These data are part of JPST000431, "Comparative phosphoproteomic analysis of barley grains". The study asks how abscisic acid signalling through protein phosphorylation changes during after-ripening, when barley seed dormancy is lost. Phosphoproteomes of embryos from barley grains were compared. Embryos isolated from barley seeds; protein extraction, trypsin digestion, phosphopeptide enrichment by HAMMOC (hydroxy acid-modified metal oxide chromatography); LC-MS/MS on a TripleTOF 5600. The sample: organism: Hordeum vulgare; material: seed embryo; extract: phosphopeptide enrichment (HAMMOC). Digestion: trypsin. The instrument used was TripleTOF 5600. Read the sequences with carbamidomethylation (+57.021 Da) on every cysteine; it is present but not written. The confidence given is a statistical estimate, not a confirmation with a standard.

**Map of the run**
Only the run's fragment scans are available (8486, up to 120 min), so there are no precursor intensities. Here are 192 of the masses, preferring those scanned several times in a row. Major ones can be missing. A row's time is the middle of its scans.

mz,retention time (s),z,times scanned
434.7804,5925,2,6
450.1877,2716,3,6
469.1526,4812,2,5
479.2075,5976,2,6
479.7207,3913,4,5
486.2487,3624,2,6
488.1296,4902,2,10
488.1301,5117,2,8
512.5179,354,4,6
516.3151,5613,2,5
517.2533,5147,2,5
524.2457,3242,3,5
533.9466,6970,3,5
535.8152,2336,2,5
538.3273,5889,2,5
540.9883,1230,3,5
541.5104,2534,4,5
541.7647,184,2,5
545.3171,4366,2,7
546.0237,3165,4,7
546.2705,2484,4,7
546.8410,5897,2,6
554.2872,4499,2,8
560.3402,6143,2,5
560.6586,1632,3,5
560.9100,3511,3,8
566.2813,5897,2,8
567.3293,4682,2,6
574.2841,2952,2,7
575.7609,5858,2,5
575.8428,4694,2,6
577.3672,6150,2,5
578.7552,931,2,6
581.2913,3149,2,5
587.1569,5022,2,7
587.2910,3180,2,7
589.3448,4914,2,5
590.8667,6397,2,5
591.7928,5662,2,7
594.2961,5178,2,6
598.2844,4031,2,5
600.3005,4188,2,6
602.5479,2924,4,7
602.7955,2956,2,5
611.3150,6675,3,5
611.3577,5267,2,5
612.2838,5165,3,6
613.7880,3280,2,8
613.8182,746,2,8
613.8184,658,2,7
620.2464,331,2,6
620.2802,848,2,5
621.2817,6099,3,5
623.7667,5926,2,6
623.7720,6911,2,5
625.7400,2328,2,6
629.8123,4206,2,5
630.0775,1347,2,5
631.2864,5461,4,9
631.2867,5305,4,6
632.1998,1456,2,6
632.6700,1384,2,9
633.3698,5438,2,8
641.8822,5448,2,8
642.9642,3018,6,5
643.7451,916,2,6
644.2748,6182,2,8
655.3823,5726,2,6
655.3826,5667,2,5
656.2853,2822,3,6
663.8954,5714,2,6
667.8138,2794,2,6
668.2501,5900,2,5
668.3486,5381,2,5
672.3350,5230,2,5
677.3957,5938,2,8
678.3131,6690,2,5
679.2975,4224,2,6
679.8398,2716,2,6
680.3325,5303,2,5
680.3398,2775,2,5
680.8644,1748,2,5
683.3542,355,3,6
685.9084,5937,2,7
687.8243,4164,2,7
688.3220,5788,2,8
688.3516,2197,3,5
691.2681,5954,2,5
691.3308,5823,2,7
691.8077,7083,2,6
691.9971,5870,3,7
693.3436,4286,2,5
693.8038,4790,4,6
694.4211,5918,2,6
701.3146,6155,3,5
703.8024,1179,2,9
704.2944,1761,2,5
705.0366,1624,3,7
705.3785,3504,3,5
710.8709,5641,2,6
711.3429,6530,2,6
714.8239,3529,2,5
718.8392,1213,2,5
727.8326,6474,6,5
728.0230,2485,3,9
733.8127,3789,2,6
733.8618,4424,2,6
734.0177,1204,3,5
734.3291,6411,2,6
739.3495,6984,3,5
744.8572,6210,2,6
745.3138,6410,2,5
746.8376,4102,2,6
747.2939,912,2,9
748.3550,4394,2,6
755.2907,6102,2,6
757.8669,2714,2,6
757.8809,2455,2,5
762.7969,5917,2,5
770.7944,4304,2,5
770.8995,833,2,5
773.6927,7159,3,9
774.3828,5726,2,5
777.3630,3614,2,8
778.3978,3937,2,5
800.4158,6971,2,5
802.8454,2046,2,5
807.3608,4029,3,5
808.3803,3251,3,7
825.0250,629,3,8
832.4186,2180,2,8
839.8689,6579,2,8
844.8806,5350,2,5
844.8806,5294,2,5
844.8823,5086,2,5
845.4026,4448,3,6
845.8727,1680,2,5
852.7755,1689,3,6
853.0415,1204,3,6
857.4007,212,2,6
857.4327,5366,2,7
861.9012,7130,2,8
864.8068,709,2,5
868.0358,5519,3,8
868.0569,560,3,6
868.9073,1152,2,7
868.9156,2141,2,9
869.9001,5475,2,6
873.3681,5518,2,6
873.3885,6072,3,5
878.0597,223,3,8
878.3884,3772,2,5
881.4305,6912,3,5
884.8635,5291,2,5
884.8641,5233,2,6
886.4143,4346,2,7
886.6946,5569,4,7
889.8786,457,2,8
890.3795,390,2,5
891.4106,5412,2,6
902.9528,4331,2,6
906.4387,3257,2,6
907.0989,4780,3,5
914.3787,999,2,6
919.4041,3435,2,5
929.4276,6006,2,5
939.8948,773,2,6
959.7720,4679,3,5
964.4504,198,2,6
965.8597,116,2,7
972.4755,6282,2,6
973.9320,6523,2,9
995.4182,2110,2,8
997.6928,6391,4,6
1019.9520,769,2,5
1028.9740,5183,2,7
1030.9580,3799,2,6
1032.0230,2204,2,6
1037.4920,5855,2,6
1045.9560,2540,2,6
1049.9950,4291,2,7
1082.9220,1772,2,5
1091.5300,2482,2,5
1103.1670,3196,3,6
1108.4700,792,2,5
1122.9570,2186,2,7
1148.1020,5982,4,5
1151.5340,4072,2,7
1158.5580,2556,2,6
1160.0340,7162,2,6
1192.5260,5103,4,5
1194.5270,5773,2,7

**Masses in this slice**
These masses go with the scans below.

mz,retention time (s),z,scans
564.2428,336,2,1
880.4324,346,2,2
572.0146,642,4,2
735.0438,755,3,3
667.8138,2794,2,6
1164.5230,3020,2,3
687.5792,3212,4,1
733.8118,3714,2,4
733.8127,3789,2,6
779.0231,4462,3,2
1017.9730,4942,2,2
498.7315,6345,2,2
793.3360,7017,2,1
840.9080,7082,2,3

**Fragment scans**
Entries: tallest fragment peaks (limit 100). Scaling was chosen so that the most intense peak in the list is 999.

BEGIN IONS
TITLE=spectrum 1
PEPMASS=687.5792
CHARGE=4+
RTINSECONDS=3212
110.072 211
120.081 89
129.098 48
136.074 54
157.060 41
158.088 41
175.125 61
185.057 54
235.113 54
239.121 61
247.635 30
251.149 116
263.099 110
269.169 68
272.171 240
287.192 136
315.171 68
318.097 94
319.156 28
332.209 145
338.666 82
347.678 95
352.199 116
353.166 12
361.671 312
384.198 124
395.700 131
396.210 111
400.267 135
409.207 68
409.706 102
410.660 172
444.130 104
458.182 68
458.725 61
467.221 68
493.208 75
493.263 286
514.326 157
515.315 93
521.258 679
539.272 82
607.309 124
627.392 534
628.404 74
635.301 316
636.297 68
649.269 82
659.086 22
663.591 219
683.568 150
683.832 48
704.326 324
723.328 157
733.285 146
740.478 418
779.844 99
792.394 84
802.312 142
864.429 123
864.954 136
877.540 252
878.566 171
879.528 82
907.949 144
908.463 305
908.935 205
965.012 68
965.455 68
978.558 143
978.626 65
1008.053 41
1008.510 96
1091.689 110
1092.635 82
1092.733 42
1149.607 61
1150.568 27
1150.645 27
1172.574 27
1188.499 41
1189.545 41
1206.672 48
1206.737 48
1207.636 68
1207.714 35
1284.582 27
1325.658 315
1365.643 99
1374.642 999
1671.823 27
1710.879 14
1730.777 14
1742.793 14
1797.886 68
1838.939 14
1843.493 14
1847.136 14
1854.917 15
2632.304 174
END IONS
Sequences that fit:
1) RSAS[Phospho]HNSLSGSDDFDLTHLLNKPR [70%]
2) RS[Phospho]ASHNSLSGSDDFDLTHLLNKPR [20%]
Assigned peaks (top candidate): 521.258 b5-H3PO4, 627.392 y5, 740.478 y6, 635.301 b6-H3PO4, 361.671 b7-H3PO4^2, 877.540 y7, 272.171 y2, 110.072 Imm-H, 410.660 b7^2, 733.285 b6, 907.949 y16^2, 802.312 b7-H2O, 400.267 y3, 384.198 b4-H3PO4, 864.429 y15^2, 352.199 int. LTH, 1091.689 y9, 779.844 b15-H3PO4^2, 120.081 Imm-F, 1797.886 y16-NH3

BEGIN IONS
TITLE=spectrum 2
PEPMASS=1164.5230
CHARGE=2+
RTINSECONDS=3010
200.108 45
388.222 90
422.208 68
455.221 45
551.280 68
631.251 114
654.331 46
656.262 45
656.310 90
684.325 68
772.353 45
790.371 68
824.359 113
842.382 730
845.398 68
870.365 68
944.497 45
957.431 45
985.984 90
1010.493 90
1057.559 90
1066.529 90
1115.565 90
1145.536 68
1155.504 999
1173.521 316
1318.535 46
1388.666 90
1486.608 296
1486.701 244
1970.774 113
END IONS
Sequences that fit:
1) AQASPSGGWPAYPTS[Phospho]PAAYGSPK [40%]
2) AQASPSGGWPAYPTSPAAYGS[Phospho]PK [30%]
3) AQASPSGGWPAYPTSPAAY[Phospho]GSPK [10%]
4) AQASPSGGWPAYPT[Phospho]SPAAYGSPK [5%]
Assigned peaks (top candidate): 1155.504 y11, 842.382 b9, 1173.521 b12, 824.359 b9-H2O, 388.222 y4, 656.310 b8, 1388.666 y14-H3PO4, 551.280 y5, 1145.536 a12, 455.221 b5

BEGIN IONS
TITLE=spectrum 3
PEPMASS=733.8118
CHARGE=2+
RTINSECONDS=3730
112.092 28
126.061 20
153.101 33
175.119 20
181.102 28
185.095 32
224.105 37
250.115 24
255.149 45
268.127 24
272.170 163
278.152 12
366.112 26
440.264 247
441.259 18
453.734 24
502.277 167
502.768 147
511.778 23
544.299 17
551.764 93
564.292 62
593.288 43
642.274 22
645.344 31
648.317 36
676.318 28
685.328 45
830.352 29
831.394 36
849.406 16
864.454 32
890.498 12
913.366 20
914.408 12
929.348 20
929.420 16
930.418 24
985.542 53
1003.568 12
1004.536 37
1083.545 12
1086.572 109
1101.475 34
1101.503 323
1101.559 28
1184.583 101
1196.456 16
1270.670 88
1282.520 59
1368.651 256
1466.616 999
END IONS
Sequences that fit:
1) SPT[Phospho]PPGS[Phospho]RSPAPR [35%]
2) SPT[Phospho]PPGSRS[Phospho]PAPR [30%]
3) S[Phospho]PTPPGS[Phospho]RSPAPR [10%]
4) S[Phospho]PTPPGSRS[Phospho]PAPR [10%]
Assigned peaks (top candidate): 1466.616 precursor, 1101.503 y10, 440.264 y4, 502.277 y10-H3PO4^2, 272.170 y2, 1282.520 y11, 255.149 y2-NH3, 185.095 b2, 366.112 b3, 268.127 b3-H3PO4, 175.119 y1

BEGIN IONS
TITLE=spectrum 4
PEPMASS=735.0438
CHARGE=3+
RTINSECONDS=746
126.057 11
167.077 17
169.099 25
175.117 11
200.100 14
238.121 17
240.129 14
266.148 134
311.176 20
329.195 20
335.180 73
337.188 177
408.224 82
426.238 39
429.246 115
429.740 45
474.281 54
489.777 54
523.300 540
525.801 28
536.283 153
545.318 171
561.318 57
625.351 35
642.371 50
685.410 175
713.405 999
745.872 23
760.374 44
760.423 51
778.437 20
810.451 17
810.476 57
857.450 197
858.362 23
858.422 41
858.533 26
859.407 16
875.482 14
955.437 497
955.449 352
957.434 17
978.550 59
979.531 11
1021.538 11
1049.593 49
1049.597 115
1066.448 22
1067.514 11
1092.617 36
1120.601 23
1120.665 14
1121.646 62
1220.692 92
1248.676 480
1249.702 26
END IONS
Sequences that fit:
1) RFAVAPAPPAAAQPPAS[Phospho]PPPGR [99%]
Assigned peaks: 713.405 b7, 523.300 y5, 955.437 y9, 1248.676 b13, 857.450 y9-H3PO4, 337.188 int. APAP, 685.410 a7, 545.318 b5, 536.283 int. PPAAAQ, 266.148 int. PAP, 1220.692 a13, 408.224 int. PPAAA, 978.550 b10, 474.281 b4, 489.777 b10^2, 760.423 y8-H3PO4, 642.371 b6, 1049.593 b11, 426.238 y4, 625.351 b6-NH3, 745.872 y15^2, 329.195 y3, 810.451 b8, 175.117 y1

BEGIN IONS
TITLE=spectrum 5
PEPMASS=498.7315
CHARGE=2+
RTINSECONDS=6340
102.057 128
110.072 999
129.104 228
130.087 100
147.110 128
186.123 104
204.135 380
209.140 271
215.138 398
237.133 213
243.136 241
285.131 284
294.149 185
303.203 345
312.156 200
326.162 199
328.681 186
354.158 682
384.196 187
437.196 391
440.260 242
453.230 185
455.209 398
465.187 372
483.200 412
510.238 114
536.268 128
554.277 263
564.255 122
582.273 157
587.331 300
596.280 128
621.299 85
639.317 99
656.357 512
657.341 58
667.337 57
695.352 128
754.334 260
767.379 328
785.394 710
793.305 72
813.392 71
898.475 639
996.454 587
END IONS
Sequences that fit:
1) LES[Phospho]FHVGK [99%]
Assigned peaks: 110.072 Imm-H, 785.394 y7-H3PO4, 996.454 precursor, 656.357 y6-H3PO4, 215.138 a2, 204.135 y2, 303.203 y3, 587.331 y5, 209.140 int. HV-CO, 754.334 y6, 440.260 y4, 243.136 b2, 237.133 int. HV, 312.156 b3-H3PO4, 328.681 y6-H3PO4^2, 102.057 Imm-E, 147.110 y1, 596.280 b5-H3PO4, 695.352 b6-H3PO4, 186.123 y2-H2O, 130.087 y1-NH3

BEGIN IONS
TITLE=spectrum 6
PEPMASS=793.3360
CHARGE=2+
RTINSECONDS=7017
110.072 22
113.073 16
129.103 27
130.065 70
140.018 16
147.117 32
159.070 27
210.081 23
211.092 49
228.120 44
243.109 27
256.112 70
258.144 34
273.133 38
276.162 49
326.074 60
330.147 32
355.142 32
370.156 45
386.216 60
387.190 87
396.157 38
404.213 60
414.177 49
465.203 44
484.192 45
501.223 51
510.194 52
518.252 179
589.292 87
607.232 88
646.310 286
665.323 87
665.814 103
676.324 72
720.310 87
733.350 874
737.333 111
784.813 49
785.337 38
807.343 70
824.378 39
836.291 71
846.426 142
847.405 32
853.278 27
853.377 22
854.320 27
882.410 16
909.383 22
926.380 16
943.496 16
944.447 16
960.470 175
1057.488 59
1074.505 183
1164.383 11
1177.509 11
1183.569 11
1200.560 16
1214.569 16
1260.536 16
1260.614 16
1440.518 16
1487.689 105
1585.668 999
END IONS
Sequences that fit:
1) GT[Phospho]SWNNLSGANQEK [60%]
2) GTS[Phospho]WNNLSGANQEK [40%]
Assigned peaks (top candidate): 1585.668 precursor, 733.350 y7, 646.310 y6, 1074.505 y10, 518.252 y4, 960.470 y9, 846.426 y8, 665.814 y12-NH3^2, 387.190 y3-NH3, 589.292 y5, 665.323 y12-H2O^2, 836.291 b7-NH3, 404.213 y3, 326.074 b3, 1057.488 y10-NH3, 501.223 y4-NH3, 784.813 precursor-NH3^2, 414.177 b4-H3PO4, 258.144 y2-H2O, 129.103 y1-H2O, 243.109 int. NQ, 1260.614 y11

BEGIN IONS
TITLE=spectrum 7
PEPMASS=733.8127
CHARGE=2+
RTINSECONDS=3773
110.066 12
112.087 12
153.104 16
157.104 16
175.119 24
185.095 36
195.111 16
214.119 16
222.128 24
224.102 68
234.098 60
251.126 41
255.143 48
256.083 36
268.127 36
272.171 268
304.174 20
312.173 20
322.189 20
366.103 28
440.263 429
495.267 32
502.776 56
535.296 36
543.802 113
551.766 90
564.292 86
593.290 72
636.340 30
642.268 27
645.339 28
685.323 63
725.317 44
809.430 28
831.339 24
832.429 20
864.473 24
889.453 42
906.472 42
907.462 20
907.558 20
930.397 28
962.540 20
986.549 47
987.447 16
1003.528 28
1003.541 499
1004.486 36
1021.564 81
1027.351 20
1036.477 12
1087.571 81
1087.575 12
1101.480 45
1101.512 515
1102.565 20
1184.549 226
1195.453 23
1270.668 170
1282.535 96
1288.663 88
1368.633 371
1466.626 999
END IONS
Sequences that fit:
1) SPT[Phospho]PPGS[Phospho]RSPAPR [55%]
2) SPT[Phospho]PPGSRS[Phospho]PAPR [40%]
Assigned peaks (top candidate): 1466.626 precursor, 1101.512 y10, 1003.541 y10-H3PO4, 440.263 y4, 272.171 y2, 1184.549 y11-H3PO4, 1282.535 y11, 255.143 y2-NH3, 185.095 b2, 268.127 b3-H3PO4, 1004.486 y9, 366.103 b3, 809.430 y8-H3PO4, 175.119 y1, 1195.453 b11, 1027.351 b9, 987.447 y9-NH3, 112.087 Imm-R-NH3

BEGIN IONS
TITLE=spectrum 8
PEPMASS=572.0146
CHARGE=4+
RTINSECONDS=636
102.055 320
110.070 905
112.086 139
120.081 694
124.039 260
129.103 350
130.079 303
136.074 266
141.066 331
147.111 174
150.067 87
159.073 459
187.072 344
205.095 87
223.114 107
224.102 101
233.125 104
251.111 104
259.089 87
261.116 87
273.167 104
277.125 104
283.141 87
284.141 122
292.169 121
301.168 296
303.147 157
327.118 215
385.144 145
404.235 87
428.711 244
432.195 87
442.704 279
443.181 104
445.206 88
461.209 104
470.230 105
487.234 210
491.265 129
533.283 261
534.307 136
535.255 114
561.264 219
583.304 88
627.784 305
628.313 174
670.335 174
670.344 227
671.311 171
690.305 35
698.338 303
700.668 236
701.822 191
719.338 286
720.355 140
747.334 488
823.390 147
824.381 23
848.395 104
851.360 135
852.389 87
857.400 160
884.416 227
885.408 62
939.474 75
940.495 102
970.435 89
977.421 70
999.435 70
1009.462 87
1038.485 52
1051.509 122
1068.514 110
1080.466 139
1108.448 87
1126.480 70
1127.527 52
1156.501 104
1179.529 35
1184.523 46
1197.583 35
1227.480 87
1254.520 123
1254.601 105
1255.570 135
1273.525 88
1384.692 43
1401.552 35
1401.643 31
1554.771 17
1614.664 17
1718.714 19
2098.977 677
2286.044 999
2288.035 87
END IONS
Sequences that fit:
1) GESGRPYHFGEESYREWAK [99%]
Assigned peaks: 110.070 Imm-H, 120.081 Imm-F, 2098.977 y17, 747.334 b7, 129.103 y1-H2O, 187.072 b2, 102.055 Imm-E, 627.784 y10^2, 442.704 b8^2, 136.074 Imm-Y, 884.416 b8, 487.234 b5, 147.111 y1, 671.311 y16^3, 112.086 Imm-R-NH3, 1068.514 y8, 470.230 y7^2, 404.235 y3, 939.474 y7, 1179.529 y9-H2O, 1401.643 y11

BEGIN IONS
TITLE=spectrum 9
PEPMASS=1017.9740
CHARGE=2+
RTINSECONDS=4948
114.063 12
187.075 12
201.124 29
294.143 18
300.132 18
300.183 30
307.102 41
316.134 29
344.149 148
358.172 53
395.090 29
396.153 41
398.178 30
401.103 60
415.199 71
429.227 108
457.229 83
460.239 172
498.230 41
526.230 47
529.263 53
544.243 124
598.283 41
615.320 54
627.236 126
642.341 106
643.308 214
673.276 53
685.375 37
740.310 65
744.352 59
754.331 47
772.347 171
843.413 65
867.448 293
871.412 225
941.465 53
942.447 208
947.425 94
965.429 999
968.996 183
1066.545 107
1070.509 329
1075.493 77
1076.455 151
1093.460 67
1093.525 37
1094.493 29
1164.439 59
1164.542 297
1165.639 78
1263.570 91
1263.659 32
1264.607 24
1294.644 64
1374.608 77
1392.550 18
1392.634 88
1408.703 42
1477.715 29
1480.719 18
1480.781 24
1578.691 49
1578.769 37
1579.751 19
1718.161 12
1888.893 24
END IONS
Sequences that fit:
1) VEDLWEVAQPQLS[Phospho]PSEK [98%]
Assigned peaks: 965.429 y8, 1070.509 b9, 1164.542 y10, 867.448 y8-H3PO4, 871.412 b7, 643.308 b5, 942.447 b8, 968.996 precursor-H3PO4^2, 460.239 y4, 772.347 b6, 1076.455 y9-NH3, 344.149 b3, 627.236 y5, 1066.545 y10-H3PO4, 642.341 y6-H3PO4, 947.425 y8-H2O, 1263.570 y11, 1392.634 y12, 457.229 b4, 1165.639 y11-H3PO4, 1075.493 y9-H2O, 1374.608 y12-H2O, 415.199 int. DLW, 740.310 y6, 1294.644 y12-H3PO4, 744.352 a6, 529.263 y5-H3PO4, 1578.691 y13, 754.331 b6-H2O, 1408.703 b12, 201.124 a2, 1477.715 b13-H3PO4, 1480.719 y13-H3PO4

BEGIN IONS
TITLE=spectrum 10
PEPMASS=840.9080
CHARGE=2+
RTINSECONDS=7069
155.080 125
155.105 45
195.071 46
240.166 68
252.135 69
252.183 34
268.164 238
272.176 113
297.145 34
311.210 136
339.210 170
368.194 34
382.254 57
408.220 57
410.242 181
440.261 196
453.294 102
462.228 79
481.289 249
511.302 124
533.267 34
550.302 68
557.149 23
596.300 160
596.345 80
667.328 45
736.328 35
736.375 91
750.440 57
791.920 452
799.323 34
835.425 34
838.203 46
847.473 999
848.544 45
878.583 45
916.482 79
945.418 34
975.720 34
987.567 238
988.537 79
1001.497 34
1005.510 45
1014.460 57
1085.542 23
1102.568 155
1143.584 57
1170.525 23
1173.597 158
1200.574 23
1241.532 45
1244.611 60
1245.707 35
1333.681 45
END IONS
Sequences that fit:
1) PGLAAADAS[Phospho]PPAAAPAPR [99%]
Assigned peaks: 847.473 y9, 791.920 precursor-H3PO4^2, 268.164 b3, 440.261 y4, 410.242 b5, 596.300 b7, 1173.597 y13-H3PO4, 1102.568 y12-H3PO4, 155.080 b2, 511.302 y5, 272.176 y2, 736.375 b9-H3PO4, 916.482 y10-H3PO4, 240.166 a3, 750.440 y8, 408.220 int. PPAAA, 1014.460 y10, 1143.584 b14-H3PO4, 667.328 b8, 1241.532 b14, 1001.497 b12-H3PO4, 1170.525 b13

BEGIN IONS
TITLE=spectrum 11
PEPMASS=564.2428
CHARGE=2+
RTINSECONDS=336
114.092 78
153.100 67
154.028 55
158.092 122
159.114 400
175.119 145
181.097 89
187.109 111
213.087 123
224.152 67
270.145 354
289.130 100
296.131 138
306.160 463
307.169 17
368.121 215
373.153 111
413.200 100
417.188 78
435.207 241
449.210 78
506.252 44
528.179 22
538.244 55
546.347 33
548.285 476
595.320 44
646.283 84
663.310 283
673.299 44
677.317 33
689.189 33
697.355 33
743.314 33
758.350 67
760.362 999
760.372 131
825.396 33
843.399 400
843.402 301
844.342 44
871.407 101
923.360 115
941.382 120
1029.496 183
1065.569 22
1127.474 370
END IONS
Sequences that fit:
1) SVT[Phospho]PDLEMR [99%]
Assigned peaks: 760.362 y6, 548.285 y4, 306.160 y2, 159.114 a2, 1127.474 precursor, 270.145 b3-H3PO4, 843.402 y7-H3PO4, 663.310 y5, 435.207 y3, 368.121 b3, 175.119 y1, 213.087 int. PD, 158.092 y1-NH3, 941.382 y7, 923.360 y7-H2O, 187.109 b2, 289.130 y2-NH3, 646.283 y5-NH3, 417.188 y3-H2O, 595.320 b6-H3PO4

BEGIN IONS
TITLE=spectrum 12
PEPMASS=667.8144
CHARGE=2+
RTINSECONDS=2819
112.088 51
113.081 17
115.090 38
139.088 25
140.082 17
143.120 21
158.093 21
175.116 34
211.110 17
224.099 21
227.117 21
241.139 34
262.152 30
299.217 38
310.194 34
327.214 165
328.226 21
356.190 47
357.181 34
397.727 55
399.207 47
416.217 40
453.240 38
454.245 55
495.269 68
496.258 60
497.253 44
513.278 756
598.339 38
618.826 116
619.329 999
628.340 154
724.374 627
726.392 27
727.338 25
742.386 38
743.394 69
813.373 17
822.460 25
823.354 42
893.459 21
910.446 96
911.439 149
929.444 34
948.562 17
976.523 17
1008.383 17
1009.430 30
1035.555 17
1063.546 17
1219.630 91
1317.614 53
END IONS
Sequences that fit:
1) VARPSSGS[Phospho]PPGSR [95%]
Assigned peaks: 513.278 y5, 724.374 b8-H3PO4, 327.214 b3, 618.826 precursor-H3PO4^2, 910.446 y10-H3PO4, 495.269 y5-H2O, 496.258 y5-NH3, 112.088 Imm-R-NH3, 416.217 y4, 299.217 a3, 598.339 b6, 175.116 y1, 262.152 y2, 143.120 a2, 158.093 y1-NH3, 813.373 y9-H3PO4

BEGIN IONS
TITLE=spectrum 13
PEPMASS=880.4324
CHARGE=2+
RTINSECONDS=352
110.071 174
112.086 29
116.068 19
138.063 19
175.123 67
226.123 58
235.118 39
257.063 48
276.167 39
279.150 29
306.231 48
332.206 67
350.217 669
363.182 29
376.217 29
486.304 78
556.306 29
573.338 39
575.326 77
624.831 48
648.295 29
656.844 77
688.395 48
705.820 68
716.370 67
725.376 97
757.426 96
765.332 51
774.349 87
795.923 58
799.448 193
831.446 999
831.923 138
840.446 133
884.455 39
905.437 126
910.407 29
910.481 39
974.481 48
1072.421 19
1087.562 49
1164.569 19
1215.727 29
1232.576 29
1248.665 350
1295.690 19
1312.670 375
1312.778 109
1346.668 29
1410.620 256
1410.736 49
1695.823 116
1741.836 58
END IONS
Sequences that fit:
1) VLHPQLS[Phospho]GQM[Oxidation]SPLTR [99%]
Assigned peaks: 831.446 precursor-H3PO4^2, 350.217 b3, 1312.670 y12-H3PO4, 1410.620 y12, 110.071 Imm-H, 905.437 y8, 725.376 y13-H3PO4^2, 757.426 b7-H3PO4, 774.349 y13^2, 486.304 y4, 656.844 y12-H3PO4^2, 575.326 b5, 705.820 y12^2, 332.206 b3-H2O, 765.332 y13-H2O^2, 1087.562 y10-H3PO4, 974.481 y9-H3PO4, 235.118 int. HP, 276.167 y2, 573.338 y5, 112.086 Imm-R-NH3, 556.306 y5-NH3, 648.295 y11-H2O^2, 1072.421 y9

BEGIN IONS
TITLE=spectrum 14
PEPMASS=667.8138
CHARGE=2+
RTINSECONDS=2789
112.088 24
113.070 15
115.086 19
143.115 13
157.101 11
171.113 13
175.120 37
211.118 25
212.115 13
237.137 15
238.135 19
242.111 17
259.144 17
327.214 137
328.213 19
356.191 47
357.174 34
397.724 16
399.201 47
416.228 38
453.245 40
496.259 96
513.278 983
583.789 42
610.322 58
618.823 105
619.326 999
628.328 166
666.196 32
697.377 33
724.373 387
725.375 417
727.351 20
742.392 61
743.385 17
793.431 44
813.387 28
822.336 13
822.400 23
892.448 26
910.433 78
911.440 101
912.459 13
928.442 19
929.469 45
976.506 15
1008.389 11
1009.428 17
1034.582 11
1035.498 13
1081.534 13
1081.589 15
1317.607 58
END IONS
The same precursor as scan 12. The peaks in common include that scan's b3, y1, y4 and y5.
Sequences that fit:
1) VARPSSGS[Phospho]PPGSR [85%]
2) VARPS[Phospho]SGSPPGSR [5%]
3) VARPSS[Phospho]GSPPGSR [5%]
Assigned peaks (top candidate): 513.278 y5, 724.373 b8-H3PO4, 327.214 b3, 618.823 precursor-H3PO4^2, 496.259 y5-NH3, 910.433 y10-H3PO4, 399.201 y4-NH3, 416.228 y4, 175.120 y1, 813.387 y9-H3PO4, 112.088 Imm-R-NH3, 822.336 b8, 171.113 b2

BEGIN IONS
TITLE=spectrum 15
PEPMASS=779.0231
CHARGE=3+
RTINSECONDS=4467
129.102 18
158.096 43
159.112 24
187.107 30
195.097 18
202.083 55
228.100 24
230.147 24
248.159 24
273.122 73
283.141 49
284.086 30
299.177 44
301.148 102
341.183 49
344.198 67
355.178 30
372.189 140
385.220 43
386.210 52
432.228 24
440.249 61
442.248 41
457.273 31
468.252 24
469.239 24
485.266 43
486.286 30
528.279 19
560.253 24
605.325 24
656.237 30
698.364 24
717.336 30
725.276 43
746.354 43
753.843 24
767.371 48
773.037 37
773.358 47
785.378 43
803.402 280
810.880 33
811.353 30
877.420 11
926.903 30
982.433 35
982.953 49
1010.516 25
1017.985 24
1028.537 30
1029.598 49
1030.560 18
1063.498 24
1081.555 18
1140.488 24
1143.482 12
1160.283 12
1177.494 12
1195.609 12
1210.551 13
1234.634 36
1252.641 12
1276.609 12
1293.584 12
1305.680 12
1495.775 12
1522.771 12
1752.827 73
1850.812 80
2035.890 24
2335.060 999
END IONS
Sequences that fit:
1) VSNAITEGCAHS[Phospho]PKPTYGHTK [90%]
2) VSNAIT[Phospho]EGCAHSPKPTYGHTK [10%]
Assigned peaks (top candidate): 803.402 y7, 372.189 b4, 301.148 b3, 1850.812 y16, 1752.827 y16-H3PO4, 283.141 b3-H2O, 773.358 precursor-NH3^3, 385.220 y3, 485.266 b5, 746.354 precursor-H3PO4^3, 442.248 y4, 1234.634 y11-H3PO4, 982.433 y17^2, 457.273 a5, 187.107 b2, 1028.537 y9, 159.112 a2, 230.147 y2-H2O, 248.159 y2, 468.252 b5-NH3, 1140.488 b11, 129.102 y1-H2O, 1305.680 y12-H3PO4

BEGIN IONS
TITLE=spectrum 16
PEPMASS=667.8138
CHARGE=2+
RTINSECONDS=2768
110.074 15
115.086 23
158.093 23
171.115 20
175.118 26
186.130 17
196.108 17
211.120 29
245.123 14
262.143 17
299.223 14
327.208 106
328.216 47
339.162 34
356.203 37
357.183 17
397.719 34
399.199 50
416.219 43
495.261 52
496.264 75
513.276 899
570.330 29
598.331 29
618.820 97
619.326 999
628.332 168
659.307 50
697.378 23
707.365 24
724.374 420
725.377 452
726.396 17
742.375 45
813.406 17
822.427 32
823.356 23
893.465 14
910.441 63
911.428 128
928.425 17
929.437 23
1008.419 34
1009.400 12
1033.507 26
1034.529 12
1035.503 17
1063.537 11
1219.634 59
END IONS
The same precursor as scan 14 and at about the same time. The peaks in common include that scan's b2, b3, y1, y4 and y5.
Sequences that fit:
1) VARPSSGS[Phospho]PPGSR [98%]
Assigned peaks: 513.276 y5, 724.374 b8-H3PO4, 327.208 b3, 618.820 precursor-H3PO4^2, 910.441 y10-H3PO4, 495.261 y5-H2O, 399.199 y4-NH3, 659.307 precursor-NH3^2, 416.219 y4, 1008.419 y10, 598.331 b6, 175.118 y1, 158.093 y1-NH3, 171.115 b2, 245.123 y2-NH3, 299.223 a3

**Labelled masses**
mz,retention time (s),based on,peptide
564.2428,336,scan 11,SVT[Phospho]PDLEMR
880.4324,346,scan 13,VLHPQLS[Phospho]GQM[Oxidation]SPLTR
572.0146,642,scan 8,GESGRPYHFGEESYREWAK
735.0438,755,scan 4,RFAVAPAPPAAAQPPAS[Phospho]PPPGR
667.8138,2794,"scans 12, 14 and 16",VARPSSGS[Phospho]PPGSR
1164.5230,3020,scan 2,AQASPSGGWPAYPTS[Phospho]PAAYGSPK (site uncertain)
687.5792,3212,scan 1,RSAS[Phospho]HNSLSGSDDFDLTHLLNKPR (site uncertain)
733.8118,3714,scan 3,SPT[Phospho]PPGS[Phospho]RSPAPR (site uncertain)
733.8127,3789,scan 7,SPT[Phospho]PPGS[Phospho]RSPAPR (site uncertain)
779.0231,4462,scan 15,VSNAITEGCAHS[Phospho]PKPTYGHTK (site uncertain)
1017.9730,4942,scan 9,VEDLWEVAQPQLS[Phospho]PSEK
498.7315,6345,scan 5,LES[Phospho]FHVGK
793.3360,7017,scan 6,GT[Phospho]SWNNLSGANQEK (site uncertain)
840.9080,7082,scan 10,PGLAAADAS[Phospho]PPAAAPAPR